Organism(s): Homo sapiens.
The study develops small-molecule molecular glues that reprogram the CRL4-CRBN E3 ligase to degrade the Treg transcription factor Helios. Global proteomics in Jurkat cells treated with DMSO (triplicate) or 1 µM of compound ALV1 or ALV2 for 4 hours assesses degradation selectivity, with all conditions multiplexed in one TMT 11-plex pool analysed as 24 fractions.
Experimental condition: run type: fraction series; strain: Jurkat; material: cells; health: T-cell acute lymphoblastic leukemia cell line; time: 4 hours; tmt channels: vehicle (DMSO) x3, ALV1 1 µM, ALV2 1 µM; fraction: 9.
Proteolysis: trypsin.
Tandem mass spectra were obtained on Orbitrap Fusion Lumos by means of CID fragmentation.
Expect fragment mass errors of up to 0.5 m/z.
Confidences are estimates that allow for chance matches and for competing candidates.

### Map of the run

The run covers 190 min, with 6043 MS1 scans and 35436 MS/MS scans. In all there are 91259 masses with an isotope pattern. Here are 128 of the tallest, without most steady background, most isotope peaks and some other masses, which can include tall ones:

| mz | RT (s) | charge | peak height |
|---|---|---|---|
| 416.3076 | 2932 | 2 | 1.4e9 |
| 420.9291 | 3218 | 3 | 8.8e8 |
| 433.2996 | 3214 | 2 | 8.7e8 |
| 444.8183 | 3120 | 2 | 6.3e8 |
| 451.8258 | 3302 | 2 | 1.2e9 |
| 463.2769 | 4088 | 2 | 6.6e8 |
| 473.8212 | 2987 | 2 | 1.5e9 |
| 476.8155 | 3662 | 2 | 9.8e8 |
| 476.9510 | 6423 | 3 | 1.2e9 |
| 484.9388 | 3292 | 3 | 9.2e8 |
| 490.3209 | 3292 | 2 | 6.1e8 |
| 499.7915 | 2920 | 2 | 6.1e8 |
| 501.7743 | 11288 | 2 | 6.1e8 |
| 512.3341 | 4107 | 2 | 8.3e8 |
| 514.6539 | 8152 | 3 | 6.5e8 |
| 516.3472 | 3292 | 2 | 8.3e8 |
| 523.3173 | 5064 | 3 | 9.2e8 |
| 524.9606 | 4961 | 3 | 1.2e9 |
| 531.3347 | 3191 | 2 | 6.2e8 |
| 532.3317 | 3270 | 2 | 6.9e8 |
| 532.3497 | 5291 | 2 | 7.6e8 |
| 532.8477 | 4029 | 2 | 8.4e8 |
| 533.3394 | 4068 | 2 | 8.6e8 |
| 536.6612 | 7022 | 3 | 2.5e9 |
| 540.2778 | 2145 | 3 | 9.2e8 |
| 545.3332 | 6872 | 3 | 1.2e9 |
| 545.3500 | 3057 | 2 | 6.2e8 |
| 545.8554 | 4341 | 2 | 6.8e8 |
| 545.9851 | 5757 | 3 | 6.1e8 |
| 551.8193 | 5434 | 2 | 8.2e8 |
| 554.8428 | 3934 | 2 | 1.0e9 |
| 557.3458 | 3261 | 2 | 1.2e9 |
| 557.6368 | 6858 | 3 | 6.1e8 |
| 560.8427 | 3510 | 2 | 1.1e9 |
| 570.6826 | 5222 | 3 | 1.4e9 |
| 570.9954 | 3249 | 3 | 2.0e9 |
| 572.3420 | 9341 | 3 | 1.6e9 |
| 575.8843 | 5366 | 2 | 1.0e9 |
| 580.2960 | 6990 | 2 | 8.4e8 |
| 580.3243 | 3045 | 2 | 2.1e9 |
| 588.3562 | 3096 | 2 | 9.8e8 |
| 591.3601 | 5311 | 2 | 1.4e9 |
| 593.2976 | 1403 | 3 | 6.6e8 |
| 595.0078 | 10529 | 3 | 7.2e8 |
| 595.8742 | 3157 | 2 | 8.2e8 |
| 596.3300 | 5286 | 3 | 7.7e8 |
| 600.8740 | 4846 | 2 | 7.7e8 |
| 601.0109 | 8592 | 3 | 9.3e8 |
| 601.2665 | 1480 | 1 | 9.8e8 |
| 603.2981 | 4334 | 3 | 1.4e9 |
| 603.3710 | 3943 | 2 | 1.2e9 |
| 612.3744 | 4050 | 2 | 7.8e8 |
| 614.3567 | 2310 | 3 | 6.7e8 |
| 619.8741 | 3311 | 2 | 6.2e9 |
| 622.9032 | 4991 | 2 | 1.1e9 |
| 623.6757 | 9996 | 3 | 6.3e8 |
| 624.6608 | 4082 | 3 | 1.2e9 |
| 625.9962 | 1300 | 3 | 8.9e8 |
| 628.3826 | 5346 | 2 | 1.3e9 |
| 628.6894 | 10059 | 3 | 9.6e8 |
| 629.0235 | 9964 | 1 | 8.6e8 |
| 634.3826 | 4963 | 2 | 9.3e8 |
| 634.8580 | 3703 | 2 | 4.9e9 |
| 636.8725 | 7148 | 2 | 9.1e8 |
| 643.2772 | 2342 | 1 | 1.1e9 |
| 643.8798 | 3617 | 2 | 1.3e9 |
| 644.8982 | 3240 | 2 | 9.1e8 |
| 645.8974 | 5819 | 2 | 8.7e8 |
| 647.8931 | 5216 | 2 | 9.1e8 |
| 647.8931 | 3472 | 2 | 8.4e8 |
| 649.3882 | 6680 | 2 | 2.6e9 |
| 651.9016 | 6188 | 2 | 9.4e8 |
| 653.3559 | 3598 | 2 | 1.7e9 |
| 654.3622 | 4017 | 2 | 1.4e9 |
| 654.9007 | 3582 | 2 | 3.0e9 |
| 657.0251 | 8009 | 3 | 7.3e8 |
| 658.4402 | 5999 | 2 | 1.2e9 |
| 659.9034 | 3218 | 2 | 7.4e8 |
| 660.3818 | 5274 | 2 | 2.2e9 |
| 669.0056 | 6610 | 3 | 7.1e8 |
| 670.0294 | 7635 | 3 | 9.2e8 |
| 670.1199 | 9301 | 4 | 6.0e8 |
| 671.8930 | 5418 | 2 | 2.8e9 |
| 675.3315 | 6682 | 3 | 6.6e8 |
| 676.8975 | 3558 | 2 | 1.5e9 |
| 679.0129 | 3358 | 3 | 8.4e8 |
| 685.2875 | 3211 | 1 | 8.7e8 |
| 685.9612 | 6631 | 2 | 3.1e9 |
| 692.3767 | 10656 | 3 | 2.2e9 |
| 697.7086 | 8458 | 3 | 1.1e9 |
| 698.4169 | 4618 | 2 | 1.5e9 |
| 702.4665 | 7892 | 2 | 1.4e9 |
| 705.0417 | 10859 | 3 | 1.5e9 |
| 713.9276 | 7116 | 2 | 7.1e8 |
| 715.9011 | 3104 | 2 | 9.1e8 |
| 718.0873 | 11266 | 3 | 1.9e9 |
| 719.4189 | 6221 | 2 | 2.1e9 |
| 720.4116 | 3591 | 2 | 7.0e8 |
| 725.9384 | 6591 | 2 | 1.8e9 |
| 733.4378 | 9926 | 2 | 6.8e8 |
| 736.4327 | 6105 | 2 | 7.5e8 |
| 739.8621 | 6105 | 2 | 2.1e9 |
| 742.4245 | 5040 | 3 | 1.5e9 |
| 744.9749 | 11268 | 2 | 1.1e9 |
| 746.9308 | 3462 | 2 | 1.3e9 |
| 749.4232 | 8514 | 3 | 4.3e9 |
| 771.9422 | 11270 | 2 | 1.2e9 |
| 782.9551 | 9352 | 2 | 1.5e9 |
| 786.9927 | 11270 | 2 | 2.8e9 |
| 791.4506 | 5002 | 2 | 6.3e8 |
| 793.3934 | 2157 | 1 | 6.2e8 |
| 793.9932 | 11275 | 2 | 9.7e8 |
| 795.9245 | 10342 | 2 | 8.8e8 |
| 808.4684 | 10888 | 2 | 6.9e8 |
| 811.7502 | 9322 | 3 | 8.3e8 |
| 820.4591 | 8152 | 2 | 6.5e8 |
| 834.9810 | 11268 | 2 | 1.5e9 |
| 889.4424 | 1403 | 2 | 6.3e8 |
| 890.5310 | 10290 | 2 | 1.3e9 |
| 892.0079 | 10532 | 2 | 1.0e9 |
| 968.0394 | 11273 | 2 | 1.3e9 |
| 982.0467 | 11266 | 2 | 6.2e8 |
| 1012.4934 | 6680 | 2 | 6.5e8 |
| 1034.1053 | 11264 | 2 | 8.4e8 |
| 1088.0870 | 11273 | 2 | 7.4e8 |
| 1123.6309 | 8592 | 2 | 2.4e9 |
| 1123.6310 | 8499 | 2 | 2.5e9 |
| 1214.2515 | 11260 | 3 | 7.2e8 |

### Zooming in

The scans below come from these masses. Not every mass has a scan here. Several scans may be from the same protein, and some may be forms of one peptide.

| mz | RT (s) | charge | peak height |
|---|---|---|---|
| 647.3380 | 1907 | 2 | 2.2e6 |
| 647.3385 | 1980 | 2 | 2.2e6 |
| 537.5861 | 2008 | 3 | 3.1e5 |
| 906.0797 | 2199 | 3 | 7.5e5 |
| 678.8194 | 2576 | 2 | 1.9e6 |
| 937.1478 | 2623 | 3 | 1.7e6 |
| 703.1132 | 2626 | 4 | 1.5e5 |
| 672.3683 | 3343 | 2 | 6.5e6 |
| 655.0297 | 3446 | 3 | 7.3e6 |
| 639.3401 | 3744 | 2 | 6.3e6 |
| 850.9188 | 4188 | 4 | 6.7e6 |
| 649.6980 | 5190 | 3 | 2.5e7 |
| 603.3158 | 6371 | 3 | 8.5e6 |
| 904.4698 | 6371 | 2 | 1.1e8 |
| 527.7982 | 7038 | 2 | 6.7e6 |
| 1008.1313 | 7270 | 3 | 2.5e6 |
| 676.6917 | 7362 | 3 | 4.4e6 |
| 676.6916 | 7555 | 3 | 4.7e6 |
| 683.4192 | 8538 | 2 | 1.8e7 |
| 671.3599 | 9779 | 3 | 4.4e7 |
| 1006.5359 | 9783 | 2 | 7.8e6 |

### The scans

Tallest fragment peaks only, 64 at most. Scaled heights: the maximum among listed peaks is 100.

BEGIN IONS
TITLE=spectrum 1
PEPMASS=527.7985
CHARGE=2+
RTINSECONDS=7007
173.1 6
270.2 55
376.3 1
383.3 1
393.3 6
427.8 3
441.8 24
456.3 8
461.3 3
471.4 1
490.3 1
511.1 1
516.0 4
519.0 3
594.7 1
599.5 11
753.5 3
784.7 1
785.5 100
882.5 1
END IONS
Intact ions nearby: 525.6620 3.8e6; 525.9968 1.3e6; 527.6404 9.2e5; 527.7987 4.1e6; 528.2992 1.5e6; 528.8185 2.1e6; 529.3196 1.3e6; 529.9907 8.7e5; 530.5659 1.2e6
Plausible peptides:
1) (+229.16)-QLQWPPG (near certain)
Interpreted peaks:
m/z 173.1: y2
m/z 270.2: y3
m/z 456.3: y4
m/z 471.4: b2
m/z 599.5: b3
m/z 785.5: b4
m/z 882.5: b5
m/z 519.0: p-H2O²⁺

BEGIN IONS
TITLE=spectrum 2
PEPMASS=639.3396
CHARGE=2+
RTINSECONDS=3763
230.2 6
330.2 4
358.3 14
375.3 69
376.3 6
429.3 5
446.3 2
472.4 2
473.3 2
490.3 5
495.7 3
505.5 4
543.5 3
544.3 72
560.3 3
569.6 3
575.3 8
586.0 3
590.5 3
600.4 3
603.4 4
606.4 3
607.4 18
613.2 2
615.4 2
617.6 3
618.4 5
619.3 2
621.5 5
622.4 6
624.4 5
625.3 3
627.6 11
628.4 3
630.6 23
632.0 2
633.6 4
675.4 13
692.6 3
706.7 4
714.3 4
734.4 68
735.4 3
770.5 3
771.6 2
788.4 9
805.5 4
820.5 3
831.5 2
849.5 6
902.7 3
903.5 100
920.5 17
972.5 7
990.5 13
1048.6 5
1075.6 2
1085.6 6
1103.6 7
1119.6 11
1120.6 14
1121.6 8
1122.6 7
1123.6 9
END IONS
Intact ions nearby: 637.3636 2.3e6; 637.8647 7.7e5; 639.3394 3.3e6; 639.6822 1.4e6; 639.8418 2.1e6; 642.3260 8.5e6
Plausible peptides:
1) (+229.16)-QADMLDSLR (near certain)
Interpreted peaks:
m/z 375.3: y3
m/z 490.3: y4
m/z 603.4: y5
m/z 734.4: y6
m/z 849.5: y7
m/z 920.5: y8
m/z 358.3: b1
m/z 429.3: b2
m/z 544.3: b3
m/z 675.4: b4
m/z 788.4: b5
m/z 903.5: b6
m/z 990.5: b7
m/z 1103.6: b8
m/z 473.3: y4-NH3
m/z 831.5: y7-H2O
m/z 770.5: b5-H2O
m/z 972.5: b7-H2O
m/z 1085.6: b8-H2O
m/z 330.2: a1
m/z 1075.6: a8
m/z 630.6: p-H2O²⁺
m/z 376.3: y3 iso1
m/z 735.4: y6 iso1

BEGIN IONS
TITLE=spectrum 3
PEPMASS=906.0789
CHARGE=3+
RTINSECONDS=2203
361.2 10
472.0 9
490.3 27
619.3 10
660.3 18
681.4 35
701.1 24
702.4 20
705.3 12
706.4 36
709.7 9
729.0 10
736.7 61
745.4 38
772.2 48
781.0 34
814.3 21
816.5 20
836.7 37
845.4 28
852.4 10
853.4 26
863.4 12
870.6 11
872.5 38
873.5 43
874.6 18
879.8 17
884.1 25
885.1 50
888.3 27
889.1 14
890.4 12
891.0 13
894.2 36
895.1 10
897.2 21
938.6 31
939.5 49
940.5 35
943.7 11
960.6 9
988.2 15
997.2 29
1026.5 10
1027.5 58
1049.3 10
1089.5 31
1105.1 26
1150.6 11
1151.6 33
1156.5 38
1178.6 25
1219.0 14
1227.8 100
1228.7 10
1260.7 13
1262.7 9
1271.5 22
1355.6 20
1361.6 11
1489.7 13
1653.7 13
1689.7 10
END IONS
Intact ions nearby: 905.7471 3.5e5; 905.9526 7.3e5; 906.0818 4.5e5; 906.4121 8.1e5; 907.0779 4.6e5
Plausible peptides:
1) (+229.16)-AADSQNSGEGNTGAAESSFSQ(+0.98)EVSR (near certain)
Interpreted peaks:
m/z 361.2: y3
m/z 490.3: y4
m/z 619.3: y5
m/z 706.4: y6
m/z 853.4: y7
m/z 940.5: y8
m/z 1027.5: y9
m/z 1156.5: y10
m/z 1355.6: y13
m/z 729.0: y14²⁺
m/z 814.3: y16²⁺
m/z 702.4: b5
m/z 816.5: b6
m/z 960.6: b8
m/z 1089.5: b9
m/z 1260.7: b11
m/z 1361.6: b12
m/z 681.4: b12²⁺
m/z 1489.7: b14
m/z 745.4: b14²⁺
m/z 781.0: b15²⁺
m/z 1689.7: b16
m/z 845.4: b16²⁺
m/z 1178.6: b22²⁺
m/z 1271.5: b24²⁺
m/z 772.2: b15-H2O²⁺
m/z 836.7: b16-H2O²⁺
m/z 997.2: b19-H2O²⁺
m/z 1105.1: b21-H2O²⁺
m/z 1219.0: b23-H2O²⁺
m/z 1262.7: b24-H2O²⁺
m/z 1227.8: b23²⁺ or y11

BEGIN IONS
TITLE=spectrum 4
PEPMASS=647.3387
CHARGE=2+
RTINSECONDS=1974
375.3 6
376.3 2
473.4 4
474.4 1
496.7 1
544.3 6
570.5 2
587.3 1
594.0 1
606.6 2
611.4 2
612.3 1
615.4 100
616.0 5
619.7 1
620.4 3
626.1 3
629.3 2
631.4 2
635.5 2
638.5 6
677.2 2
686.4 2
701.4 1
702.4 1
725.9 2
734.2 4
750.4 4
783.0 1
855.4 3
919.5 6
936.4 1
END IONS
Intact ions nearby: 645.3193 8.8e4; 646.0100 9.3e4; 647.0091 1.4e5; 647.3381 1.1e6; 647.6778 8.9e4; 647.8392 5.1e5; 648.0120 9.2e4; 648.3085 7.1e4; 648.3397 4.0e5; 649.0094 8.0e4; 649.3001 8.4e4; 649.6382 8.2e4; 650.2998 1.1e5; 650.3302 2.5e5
Against scan 2, the neutral mass is about 16.00 Da heavier. Shared peaks include scan 2's b3 and y3. Moved by the same mass: scan 2's y6 to 750.4.
Plausible peptides:
1) (+229.16)-QADM(+15.99)LDSLR (very likely)
Interpreted peaks:
m/z 375.3: y3
m/z 750.4: y6
m/z 544.3: b3
m/z 473.4: y4-NH3
m/z 638.5: p-H2O²⁺
m/z 376.3: y3 iso1
m/z 474.4: y4-NH3 iso1

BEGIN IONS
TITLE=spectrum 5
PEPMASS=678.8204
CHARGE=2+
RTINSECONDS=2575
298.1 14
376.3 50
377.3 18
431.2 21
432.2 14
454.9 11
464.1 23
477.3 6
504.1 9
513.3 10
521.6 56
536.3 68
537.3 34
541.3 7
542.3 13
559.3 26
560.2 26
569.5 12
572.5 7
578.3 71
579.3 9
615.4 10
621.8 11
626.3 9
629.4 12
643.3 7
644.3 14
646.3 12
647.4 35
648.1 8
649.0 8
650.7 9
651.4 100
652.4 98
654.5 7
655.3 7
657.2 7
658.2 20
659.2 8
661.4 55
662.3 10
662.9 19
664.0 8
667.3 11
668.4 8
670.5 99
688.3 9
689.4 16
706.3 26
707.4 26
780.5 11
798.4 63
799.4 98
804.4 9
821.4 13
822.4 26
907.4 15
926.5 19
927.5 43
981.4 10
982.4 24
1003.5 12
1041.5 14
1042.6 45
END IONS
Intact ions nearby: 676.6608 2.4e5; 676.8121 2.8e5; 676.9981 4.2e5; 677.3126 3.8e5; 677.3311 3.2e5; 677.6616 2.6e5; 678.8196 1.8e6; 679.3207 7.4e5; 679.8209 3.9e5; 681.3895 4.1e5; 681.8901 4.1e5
Plausible peptides:
1) DSLDQFDC(+57.02)K(+229.16) (near certain)
Interpreted peaks:
m/z 376.3: y1
m/z 536.3: y2
m/z 651.4: y3
m/z 798.4: y4
m/z 926.5: y5
m/z 1041.5: y6
m/z 521.6: y6²⁺
m/z 578.3: y7²⁺
m/z 431.2: b4
m/z 559.3: b5
m/z 706.3: b6
m/z 821.4: b7
m/z 981.4: b8
m/z 298.1: b3-H2O
m/z 541.3: b5-H2O
m/z 542.3: b5-NH3
m/z 688.3: b6-H2O
m/z 689.4: b6-NH3
m/z 804.4: b7-NH3
m/z 377.3: y1 iso1

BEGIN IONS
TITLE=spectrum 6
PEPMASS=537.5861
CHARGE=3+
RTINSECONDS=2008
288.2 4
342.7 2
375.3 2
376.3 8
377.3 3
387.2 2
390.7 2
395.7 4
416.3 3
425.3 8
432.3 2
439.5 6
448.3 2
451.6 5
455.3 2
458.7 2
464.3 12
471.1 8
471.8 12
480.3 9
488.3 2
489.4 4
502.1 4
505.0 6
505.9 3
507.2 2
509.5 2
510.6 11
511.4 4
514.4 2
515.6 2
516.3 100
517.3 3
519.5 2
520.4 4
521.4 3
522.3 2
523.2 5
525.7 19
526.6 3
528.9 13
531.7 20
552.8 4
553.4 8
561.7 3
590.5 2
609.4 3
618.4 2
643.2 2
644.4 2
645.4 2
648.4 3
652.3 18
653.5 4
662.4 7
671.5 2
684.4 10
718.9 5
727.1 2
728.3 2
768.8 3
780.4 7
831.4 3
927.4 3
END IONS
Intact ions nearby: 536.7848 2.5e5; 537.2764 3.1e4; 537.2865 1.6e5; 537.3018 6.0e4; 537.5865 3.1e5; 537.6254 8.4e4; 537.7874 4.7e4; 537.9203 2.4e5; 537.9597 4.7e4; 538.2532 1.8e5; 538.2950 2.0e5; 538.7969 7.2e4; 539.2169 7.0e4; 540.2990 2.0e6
Plausible peptides:
1) (+229.16)-FC(+57.02)DQM(+15.99)MQHLR (near certain)
Interpreted peaks:
m/z 288.2: y2
m/z 425.3: y3
m/z 553.4: y4
m/z 684.4: y5
m/z 342.7: y5²⁺
m/z 831.4: y6
m/z 416.3: y6²⁺
m/z 480.3: y7²⁺
m/z 652.3: b3
m/z 780.4: b4
m/z 927.4: b5
m/z 464.3: b5²⁺
m/z 662.4: b8²⁺
m/z 718.9: b9²⁺
m/z 528.9: y8-H2O²⁺
m/z 531.7: p-H2O³⁺
m/z 653.5: b3 iso1

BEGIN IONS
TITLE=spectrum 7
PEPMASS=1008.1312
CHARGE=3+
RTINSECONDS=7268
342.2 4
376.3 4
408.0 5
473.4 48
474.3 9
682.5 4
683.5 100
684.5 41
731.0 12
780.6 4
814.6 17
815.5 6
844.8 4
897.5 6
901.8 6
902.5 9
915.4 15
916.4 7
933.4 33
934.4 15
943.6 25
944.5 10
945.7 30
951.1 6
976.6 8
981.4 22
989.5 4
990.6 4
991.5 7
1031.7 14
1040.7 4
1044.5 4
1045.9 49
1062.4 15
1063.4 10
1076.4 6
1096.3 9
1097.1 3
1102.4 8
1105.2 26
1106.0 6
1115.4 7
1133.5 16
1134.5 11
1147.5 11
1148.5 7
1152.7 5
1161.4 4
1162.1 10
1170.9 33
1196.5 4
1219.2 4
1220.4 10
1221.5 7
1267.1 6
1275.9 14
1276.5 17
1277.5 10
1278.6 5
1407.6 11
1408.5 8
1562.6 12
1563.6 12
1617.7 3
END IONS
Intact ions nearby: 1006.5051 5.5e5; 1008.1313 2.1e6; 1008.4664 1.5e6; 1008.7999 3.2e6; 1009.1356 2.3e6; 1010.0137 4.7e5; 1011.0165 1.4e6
Plausible peptides:
1) EEEEDSTIEASDQVSDDTVEMPLPK(+229.16) (near certain)
Interpreted peaks:
m/z 376.3: y1
m/z 473.4: y2
m/z 683.5: y4
m/z 342.2: y4²⁺
m/z 814.6: y5
m/z 408.0: y5²⁺
m/z 943.6: y6
m/z 731.0: y11²⁺
m/z 780.6: y12²⁺
m/z 945.7: y15²⁺
m/z 981.4: y16²⁺
m/z 1045.9: y17²⁺
m/z 1102.4: y18²⁺
m/z 1152.7: y19²⁺
m/z 933.4: b8
m/z 1062.4: b9
m/z 1133.5: b10
m/z 1220.4: b11
m/z 1562.6: b14
m/z 1040.7: b19²⁺
m/z 1105.2: b20²⁺
m/z 1170.9: b21²⁺
m/z 1219.2: b22²⁺
m/z 1275.9: b23²⁺
m/z 915.4: b8-H2O
m/z 1044.5: b9-H2O
m/z 1115.4: b10-H2O
m/z 1031.7: b19-H2O²⁺
m/z 1161.4: b21-H2O²⁺
m/z 474.3: y2 iso1
m/z 684.5: y4 iso1
m/z 815.5: y5 iso1
m/z 916.4: b8-H2O iso1
m/z 934.4: b8 iso1
m/z 944.5: y6 iso1
m/z 1063.4: b9 iso1
m/z 1134.5: b10 iso1
m/z 1221.5: b11 iso1
m/z 1563.6: b14 iso1

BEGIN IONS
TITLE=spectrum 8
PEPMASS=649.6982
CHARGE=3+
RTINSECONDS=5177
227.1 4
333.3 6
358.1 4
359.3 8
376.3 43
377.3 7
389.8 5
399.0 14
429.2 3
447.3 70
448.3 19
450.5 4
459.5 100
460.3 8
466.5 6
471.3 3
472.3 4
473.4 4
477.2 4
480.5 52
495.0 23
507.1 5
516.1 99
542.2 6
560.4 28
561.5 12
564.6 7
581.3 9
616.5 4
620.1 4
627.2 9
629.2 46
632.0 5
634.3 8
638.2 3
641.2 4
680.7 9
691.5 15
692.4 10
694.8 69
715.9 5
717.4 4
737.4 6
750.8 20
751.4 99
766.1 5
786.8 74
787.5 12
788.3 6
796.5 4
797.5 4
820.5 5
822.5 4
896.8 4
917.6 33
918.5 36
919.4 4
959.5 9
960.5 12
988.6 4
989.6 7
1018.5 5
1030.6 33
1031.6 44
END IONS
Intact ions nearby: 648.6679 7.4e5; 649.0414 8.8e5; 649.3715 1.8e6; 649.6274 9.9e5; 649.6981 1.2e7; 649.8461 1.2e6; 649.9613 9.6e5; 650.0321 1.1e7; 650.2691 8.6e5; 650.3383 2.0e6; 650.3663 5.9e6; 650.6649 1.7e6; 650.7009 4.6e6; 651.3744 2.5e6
Plausible peptides:
1) (+229.16)-THNTLYAPEMLAK(+229.16) (near certain)
Interpreted peaks:
m/z 376.3: y1
m/z 447.3: y2
m/z 560.4: y3
m/z 691.5: y4
m/z 820.5: y5
m/z 917.6: y6
m/z 459.5: y6²⁺
m/z 988.6: y7
m/z 495.0: y7²⁺
m/z 796.5: b5
m/z 399.0: b5²⁺
m/z 959.5: b6
m/z 480.5: b6²⁺
m/z 1030.6: b7
m/z 516.1: b7²⁺
m/z 629.2: b9²⁺
m/z 694.8: b10²⁺
m/z 750.8: b11²⁺
m/z 786.8: b12²⁺
m/z 359.3: y1-NH3
m/z 377.3: y1 iso1
m/z 448.3: y2 iso1
m/z 561.5: y3 iso1

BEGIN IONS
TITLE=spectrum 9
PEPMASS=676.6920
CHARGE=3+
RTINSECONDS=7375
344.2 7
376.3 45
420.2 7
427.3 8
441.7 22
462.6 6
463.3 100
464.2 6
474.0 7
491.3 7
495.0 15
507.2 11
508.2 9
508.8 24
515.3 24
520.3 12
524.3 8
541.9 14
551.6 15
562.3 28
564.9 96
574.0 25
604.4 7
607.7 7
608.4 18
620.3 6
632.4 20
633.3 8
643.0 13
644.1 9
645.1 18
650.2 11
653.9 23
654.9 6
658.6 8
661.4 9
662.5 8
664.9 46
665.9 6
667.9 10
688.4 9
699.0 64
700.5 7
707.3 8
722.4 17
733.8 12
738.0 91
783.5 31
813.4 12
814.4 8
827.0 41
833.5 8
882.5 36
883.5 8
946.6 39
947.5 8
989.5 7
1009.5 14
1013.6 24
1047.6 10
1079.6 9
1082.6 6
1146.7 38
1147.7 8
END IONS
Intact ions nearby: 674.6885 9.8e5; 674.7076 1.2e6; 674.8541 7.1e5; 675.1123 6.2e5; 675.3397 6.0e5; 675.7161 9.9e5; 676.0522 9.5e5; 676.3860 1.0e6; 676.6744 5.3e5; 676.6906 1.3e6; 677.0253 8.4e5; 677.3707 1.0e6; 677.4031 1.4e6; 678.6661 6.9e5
Plausible peptides:
1) (+229.16)-EVM(+15.99)DLITVC(+57.02)C(+57.02)VSK(+229.16) (near certain)
Interpreted peaks:
m/z 376.3: y1
m/z 463.3: y2
m/z 562.3: y3
m/z 722.4: y4
m/z 882.5: y5
m/z 441.7: y5²⁺
m/z 491.3: y6²⁺
m/z 1082.6: y7
m/z 541.9: y7²⁺
m/z 833.5: b5
m/z 946.6: b6
m/z 474.0: b6²⁺
m/z 1047.6: b7
m/z 524.3: b7²⁺
m/z 1146.7: b8
m/z 574.0: b8²⁺
m/z 653.9: b9²⁺
m/z 733.8: b10²⁺
m/z 783.5: b11²⁺
m/z 827.0: b12²⁺
m/z 515.3: b7-H2O²⁺
m/z 564.9: b8-H2O²⁺
m/z 645.1: b9-H2O²⁺
m/z 464.2: y2 iso1
m/z 883.5: y5 iso1
m/z 947.5: b6 iso1
m/z 1147.7: b8 iso1

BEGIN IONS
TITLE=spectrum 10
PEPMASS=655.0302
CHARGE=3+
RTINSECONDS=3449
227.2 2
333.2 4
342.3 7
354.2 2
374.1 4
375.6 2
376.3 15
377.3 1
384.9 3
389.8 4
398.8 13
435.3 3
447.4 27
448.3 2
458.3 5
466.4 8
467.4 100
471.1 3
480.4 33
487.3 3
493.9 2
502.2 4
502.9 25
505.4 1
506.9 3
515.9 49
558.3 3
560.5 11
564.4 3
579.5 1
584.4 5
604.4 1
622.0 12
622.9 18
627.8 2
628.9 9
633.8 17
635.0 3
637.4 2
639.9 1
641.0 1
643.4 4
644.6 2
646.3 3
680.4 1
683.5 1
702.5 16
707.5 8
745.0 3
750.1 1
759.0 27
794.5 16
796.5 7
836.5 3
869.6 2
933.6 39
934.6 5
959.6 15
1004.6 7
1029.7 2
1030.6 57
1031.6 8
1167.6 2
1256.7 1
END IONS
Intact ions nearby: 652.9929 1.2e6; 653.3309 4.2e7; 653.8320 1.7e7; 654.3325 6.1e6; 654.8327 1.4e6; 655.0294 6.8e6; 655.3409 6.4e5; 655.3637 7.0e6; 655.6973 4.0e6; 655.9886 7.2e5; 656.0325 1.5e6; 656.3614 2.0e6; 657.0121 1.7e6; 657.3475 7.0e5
Compared with scan 8, this peptide measures about 16.00 Da heavier. The peaks in common include that scan's b6, b6²⁺, b7, b7²⁺, b9²⁺, y1, y2 and y3. Shifted by that mass, divided by the ion's charge: that scan's b10²⁺ to 702.5, b11²⁺ to 759.0, b12²⁺ to 794.5, y4 to 707.5, y5 to 836.5.
Plausible peptides:
1) (+229.16)-THNTLYAPEM(+15.99)LAK(+229.16) (near certain)
Interpreted peaks:
m/z 376.3: y1
m/z 447.4: y2
m/z 560.5: y3
m/z 707.5: y4
m/z 354.2: y4²⁺
m/z 836.5: y5
m/z 933.6: y6
m/z 467.4: y6²⁺
m/z 1004.6: y7
m/z 502.9: y7²⁺
m/z 1167.6: y8
m/z 584.4: y8²⁺
m/z 683.5: b4
m/z 342.3: b4²⁺
m/z 796.5: b5
m/z 398.8: b5²⁺
m/z 959.6: b6
m/z 480.4: b6²⁺
m/z 1030.6: b7
m/z 515.9: b7²⁺
m/z 1256.7: b9
m/z 628.9: b9²⁺
m/z 702.5: b10²⁺
m/z 759.0: b11²⁺
m/z 794.5: b12²⁺
m/z 506.9: b7-H2O²⁺
m/z 377.3: y1 iso1
m/z 448.3: y2 iso1
m/z 934.6: y6 iso1
m/z 1031.6: b7 iso1

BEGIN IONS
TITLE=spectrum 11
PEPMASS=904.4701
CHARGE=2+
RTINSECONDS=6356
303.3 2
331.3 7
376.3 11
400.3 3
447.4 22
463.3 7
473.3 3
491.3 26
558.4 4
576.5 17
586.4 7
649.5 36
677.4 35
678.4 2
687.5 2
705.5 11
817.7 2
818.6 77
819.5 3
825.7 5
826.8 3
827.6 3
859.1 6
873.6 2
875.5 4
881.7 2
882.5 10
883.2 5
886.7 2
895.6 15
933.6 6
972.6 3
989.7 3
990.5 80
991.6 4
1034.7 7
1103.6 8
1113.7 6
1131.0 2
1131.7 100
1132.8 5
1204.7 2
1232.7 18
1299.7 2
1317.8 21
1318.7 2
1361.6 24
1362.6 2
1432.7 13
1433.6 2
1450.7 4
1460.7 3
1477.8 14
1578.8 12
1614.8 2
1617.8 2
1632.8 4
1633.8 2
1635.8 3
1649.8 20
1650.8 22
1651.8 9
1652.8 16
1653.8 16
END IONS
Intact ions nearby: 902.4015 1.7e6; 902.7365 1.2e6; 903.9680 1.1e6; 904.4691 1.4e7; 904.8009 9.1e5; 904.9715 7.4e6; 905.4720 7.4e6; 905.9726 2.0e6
Plausible peptides:
1) (+229.16)-TC(+57.02)WPTDLEEAK(+229.16) (near certain)
Interpreted peaks:
m/z 376.3: y1
m/z 447.4: y2
m/z 576.5: y3
m/z 705.5: y4
m/z 818.6: y5
m/z 933.6: y6
m/z 1034.7: y7
m/z 1131.7: y8
m/z 1317.8: y9
m/z 1477.8: y10
m/z 331.3: b1
m/z 491.3: b2
m/z 677.4: b3
m/z 875.5: b5
m/z 990.5: b6
m/z 1103.6: b7
m/z 1232.7: b8
m/z 1361.6: b9
m/z 1432.7: b10
m/z 558.4: y3-H2O
m/z 687.5: y4-H2O
m/z 1113.7: y8-H2O
m/z 1299.7: y9-H2O
m/z 1460.7: y10-NH3
m/z 473.3: b2-H2O
m/z 972.6: b6-H2O
m/z 303.3: a1
m/z 463.3: a2
m/z 649.5: a3
m/z 895.6: p-H2O²⁺
m/z 678.4: b3 iso1
m/z 819.5: y5 iso1
m/z 991.6: b6 iso1
m/z 1132.8: y8 iso1
m/z 1318.7: y9 iso1
m/z 1362.6: b9 iso1
m/z 1433.6: b10 iso1

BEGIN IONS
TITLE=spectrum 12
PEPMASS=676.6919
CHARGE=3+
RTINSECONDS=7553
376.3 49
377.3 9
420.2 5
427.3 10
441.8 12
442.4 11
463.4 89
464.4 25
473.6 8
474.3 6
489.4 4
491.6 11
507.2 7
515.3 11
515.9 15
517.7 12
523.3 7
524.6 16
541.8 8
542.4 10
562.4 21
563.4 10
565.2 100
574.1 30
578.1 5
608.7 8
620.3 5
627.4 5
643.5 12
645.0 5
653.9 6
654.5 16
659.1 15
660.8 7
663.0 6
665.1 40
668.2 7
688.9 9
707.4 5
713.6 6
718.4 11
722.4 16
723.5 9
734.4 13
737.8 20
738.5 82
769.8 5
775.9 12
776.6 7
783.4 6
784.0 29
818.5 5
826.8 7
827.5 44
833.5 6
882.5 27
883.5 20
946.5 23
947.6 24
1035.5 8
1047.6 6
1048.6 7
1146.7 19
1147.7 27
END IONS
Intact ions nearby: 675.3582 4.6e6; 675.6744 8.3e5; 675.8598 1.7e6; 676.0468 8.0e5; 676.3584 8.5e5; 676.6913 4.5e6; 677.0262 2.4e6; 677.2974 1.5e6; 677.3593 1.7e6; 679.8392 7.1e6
Same precursor as scan 9, but 3 min later. Recurring here: scan 9's y1, y2, y3, y4, y5, y5²⁺, y6²⁺ and y7²⁺.
Plausible peptides:
1) (+229.16)-EVM(+15.99)DLITVC(+57.02)C(+57.02)VSK(+229.16) (near certain)
Interpreted peaks:
m/z 376.3: y1
m/z 463.4: y2
m/z 562.4: y3
m/z 722.4: y4
m/z 882.5: y5
m/z 441.8: y5²⁺
m/z 491.6: y6²⁺
m/z 541.8: y7²⁺
m/z 833.5: b5
m/z 946.5: b6
m/z 1047.6: b7
m/z 524.6: b7²⁺
m/z 1146.7: b8
m/z 574.1: b8²⁺
m/z 653.9: b9²⁺
m/z 783.4: b11²⁺
m/z 515.3: b7-H2O²⁺
m/z 565.2: b8-H2O²⁺
m/z 645.0: b9-H2O²⁺
m/z 377.3: y1 iso1
m/z 464.4: y2 iso1
m/z 563.4: y3 iso1
m/z 723.5: y4 iso1

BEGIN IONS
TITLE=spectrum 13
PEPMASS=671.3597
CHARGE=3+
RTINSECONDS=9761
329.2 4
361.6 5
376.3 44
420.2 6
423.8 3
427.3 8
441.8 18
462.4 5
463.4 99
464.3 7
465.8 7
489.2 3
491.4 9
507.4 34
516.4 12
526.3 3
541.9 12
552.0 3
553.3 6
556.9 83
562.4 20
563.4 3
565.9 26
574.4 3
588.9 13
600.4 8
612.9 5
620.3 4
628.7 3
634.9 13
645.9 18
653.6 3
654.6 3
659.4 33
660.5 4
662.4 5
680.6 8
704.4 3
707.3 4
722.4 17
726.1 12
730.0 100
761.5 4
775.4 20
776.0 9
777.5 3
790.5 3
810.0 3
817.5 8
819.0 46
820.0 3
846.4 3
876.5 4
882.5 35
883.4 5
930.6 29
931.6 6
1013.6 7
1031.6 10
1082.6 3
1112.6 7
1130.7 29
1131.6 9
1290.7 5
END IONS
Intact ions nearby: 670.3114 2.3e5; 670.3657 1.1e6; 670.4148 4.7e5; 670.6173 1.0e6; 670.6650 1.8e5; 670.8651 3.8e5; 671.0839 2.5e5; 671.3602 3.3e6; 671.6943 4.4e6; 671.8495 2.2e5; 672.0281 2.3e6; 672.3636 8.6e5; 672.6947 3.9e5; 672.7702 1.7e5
Against scan 12, the neutral mass is about 16.00 Da lighter. Recurring here: scan 12's y1, y2, y3, y4, y5, y5²⁺, y6²⁺ and y7²⁺. Moved by the same mass, divided by the ion's charge: scan 12's b5 to 817.5, b6 to 930.6, b7 to 1031.6, b7²⁺ to 516.4, b8 to 1130.7.
Plausible peptides:
1) (+229.16)-EVMDLITVC(+57.02)C(+57.02)VSK(+229.16) (near certain)
Interpreted peaks:
m/z 376.3: y1
m/z 463.4: y2
m/z 562.4: y3
m/z 722.4: y4
m/z 882.5: y5
m/z 441.8: y5²⁺
m/z 491.4: y6²⁺
m/z 1082.6: y7
m/z 541.9: y7²⁺
m/z 817.5: b5
m/z 930.6: b6
m/z 465.8: b6²⁺
m/z 1031.6: b7
m/z 516.4: b7²⁺
m/z 1130.7: b8
m/z 565.9: b8²⁺
m/z 1290.7: b9
m/z 726.1: b10²⁺
m/z 775.4: b11²⁺
m/z 819.0: b12²⁺
m/z 1013.6: b7-H2O
m/z 507.4: b7-H2O²⁺
m/z 1112.6: b8-H2O
m/z 556.9: b8-H2O²⁺
m/z 810.0: b12-H2O²⁺
m/z 645.9: b9²⁺ or y9-H2O²⁺
m/z 464.3: y2 iso1
m/z 563.4: y3 iso1
m/z 883.4: y5 iso1
m/z 931.6: b6 iso1
m/z 1131.6: b8 iso1

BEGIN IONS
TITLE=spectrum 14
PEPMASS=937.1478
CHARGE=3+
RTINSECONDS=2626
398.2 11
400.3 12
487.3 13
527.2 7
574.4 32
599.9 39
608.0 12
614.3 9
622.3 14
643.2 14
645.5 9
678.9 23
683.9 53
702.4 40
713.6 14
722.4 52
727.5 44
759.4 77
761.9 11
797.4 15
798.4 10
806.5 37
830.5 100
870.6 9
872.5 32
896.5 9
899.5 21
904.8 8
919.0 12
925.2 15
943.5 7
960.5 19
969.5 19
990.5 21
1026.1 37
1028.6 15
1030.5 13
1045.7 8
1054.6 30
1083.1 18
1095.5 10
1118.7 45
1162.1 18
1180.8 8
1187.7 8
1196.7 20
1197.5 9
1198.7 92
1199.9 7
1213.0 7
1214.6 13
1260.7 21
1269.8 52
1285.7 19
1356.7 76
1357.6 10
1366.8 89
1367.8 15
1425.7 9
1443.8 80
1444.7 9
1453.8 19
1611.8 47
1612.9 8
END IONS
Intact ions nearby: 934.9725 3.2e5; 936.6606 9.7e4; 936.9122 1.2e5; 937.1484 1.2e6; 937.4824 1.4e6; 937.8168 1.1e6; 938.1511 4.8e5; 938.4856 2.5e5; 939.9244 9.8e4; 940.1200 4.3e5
Plausible peptides:
1) (+42.01)-ASGSAGK(+229.16)PTGEAASPAPASAIGGASSQPR (near certain)
Interpreted peaks:
m/z 400.3: y3
m/z 487.3: y4
m/z 574.4: y5
m/z 645.5: y6
m/z 702.4: y7
m/z 759.4: y8
m/z 872.5: y9
m/z 943.5: y10
m/z 1030.5: y11
m/z 1198.7: y13
m/z 599.9: y13²⁺
m/z 1366.8: y15
m/z 683.9: y15²⁺
m/z 1453.8: y16
m/z 727.5: y16²⁺
m/z 990.5: y22²⁺
m/z 870.6: y27³⁺
m/z 830.5: b7
m/z 1028.6: b9
m/z 1214.6: b11
m/z 608.0: b11²⁺
m/z 1285.7: b12
m/z 1356.7: b13
m/z 678.9: b13²⁺
m/z 1443.8: b14
m/z 722.4: b14²⁺
m/z 1611.8: b16
m/z 806.5: b16²⁺
m/z 969.5: b20²⁺
m/z 1026.1: b21²⁺
m/z 1054.6: b22²⁺
m/z 1083.1: b23²⁺
m/z 1118.7: b24²⁺
m/z 1162.1: b25²⁺
m/z 398.2: b5-H2O
m/z 713.6: b14-H2O²⁺
m/z 761.9: b15-H2O²⁺
m/z 797.4: b16-H2O²⁺
m/z 925.2: b19-H2O²⁺
m/z 960.5: b20-H2O²⁺
m/z 1045.7: b22-H2O²⁺
m/z 1260.7: b27-H2O²⁺
m/z 899.5: a8 or y28³⁺
m/z 1196.7: b11-H2O or b26-H2O²⁺
m/z 1269.8: b27²⁺ or y14
m/z 1199.9: y13 iso1
m/z 1357.6: b13 iso1
m/z 1367.8: y15 iso1
m/z 1444.7: b14 iso1
m/z 1612.9: b16 iso1

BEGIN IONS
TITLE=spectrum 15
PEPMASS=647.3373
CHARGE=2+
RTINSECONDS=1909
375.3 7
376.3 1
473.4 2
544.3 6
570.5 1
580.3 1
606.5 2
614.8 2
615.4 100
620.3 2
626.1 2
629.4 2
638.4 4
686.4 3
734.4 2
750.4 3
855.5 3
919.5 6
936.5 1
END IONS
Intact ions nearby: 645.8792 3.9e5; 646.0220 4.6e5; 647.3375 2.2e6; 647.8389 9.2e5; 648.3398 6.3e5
The same precursor as scan 4. Recurring here: that scan's b3, y3 and y6.
Plausible peptides:
1) (+229.16)-QADM(+15.99)LDSLR (very likely)
Interpreted peaks:
m/z 375.3: y3
m/z 750.4: y6
m/z 544.3: b3
m/z 473.4: y4-NH3
m/z 638.4: p-H2O²⁺
m/z 376.3: y3 iso1

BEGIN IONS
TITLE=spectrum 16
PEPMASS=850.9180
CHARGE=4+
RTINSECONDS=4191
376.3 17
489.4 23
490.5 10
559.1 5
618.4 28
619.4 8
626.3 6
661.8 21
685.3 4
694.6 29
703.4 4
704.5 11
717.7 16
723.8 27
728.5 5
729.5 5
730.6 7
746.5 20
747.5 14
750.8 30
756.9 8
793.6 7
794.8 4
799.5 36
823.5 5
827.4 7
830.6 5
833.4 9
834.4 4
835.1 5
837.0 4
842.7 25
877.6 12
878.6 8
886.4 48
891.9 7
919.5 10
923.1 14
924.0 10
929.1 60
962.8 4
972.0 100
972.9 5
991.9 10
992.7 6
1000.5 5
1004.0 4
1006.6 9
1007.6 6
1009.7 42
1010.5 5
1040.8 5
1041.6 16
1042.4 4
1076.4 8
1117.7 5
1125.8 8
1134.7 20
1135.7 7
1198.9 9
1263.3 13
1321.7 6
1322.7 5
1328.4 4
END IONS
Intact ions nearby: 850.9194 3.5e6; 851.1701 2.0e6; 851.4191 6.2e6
Plausible peptides:
1) (+229.16)-VMETSAQSSGDHQEQHVSVQEMQELK(+229.16) (near certain)
Interpreted peaks:
m/z 376.3: y1
m/z 489.4: y2
m/z 618.4: y3
m/z 746.5: y4
m/z 877.6: y5
m/z 1006.6: y6
m/z 1134.7: y7
m/z 923.1: b15²⁺
m/z 991.9: b16²⁺
m/z 694.6: b17³⁺
m/z 723.8: b18³⁺
m/z 799.5: b20³⁺
m/z 728.5: y4-H2O
m/z 729.5: y4-NH3
m/z 490.5: y2 iso1
m/z 619.4: y3 iso1
m/z 878.6: y5 iso1
m/z 1007.6: y6 iso1
m/z 1135.7: y7 iso1

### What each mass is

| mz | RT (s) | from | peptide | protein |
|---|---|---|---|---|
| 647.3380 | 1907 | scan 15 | (+229.16)-QADM(+15.99)LDSLR | TRRAP |
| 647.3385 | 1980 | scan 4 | (+229.16)-QADM(+15.99)LDSLR | TRRAP |
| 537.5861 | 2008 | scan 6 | (+229.16)-FC(+57.02)DQM(+15.99)MQHLR | TRRAP |
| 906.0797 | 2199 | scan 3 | (+229.16)-AADSQNSGEGNTGAAESSFSQ(+0.98)EVSR | TPR |
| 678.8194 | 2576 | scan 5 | DSLDQFDC(+57.02)K(+229.16) | XPO5 |
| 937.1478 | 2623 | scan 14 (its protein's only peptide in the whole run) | (+42.01)-ASGSAGK(+229.16)PTGEAASPAPASAIGGASSQPR | TLNRD1 (rests on one peptide) |
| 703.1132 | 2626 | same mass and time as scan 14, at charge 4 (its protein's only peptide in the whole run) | (+42.01)-ASGSAGK(+229.16)PTGEAASPAPASAIGGASSQPR | TLNRD1 (rests on one peptide) |
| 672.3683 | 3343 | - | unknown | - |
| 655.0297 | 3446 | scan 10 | (+229.16)-THNTLYAPEM(+15.99)LAK(+229.16) | XPO5 |
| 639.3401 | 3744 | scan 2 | (+229.16)-QADMLDSLR | TRRAP |
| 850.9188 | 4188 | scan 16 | (+229.16)-VMETSAQSSGDHQEQHVSVQEMQELK(+229.16) | TPR |
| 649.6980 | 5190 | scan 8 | (+229.16)-THNTLYAPEMLAK(+229.16) | XPO5 |
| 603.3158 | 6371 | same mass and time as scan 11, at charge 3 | (+229.16)-TC(+57.02)WPTDLEEAK(+229.16) | XPO5 |
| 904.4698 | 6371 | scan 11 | (+229.16)-TC(+57.02)WPTDLEEAK(+229.16) | XPO5 |
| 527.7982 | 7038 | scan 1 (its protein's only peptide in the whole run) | (+229.16)-QLQWPPG | HINT2 (rests on one peptide) |
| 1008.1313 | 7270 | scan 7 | EEEEDSTIEASDQVSDDTVEMPLPK(+229.16) | TPR |
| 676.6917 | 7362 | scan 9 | (+229.16)-EVM(+15.99)DLITVC(+57.02)C(+57.02)VSK(+229.16) | XPO5 |
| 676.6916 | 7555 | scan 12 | (+229.16)-EVM(+15.99)DLITVC(+57.02)C(+57.02)VSK(+229.16) | XPO5 |
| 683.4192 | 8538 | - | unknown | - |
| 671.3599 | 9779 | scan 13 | (+229.16)-EVMDLITVC(+57.02)C(+57.02)VSK(+229.16) | XPO5 |
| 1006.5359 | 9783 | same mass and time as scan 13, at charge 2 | (+229.16)-EVMDLITVC(+57.02)C(+57.02)VSK(+229.16) | XPO5 |

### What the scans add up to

- Scans 2, 4, 6 and 15: 2 peptides of Transformation/transcription domain-associated protein (TRRAP, Q9Y4A5). These scans cover residues 1463-1472 and 1821-1829 of its 3859 residues.
- Scans 3, 7 and 16: 3 peptides of Nucleoprotein TPR (TPR, P12270). These scans cover residues 1455-1480, 1833-1857 and 2031-2055 of its 2363 residues.
- Scans 5, 8, 9, 10, 11, 12 and 13: 4 peptides of Exportin-5 (XPO5, Q9HAV4). These scans cover residues 735-745, 782-794, 968-980 and 1124-1132 of its 1204 residues.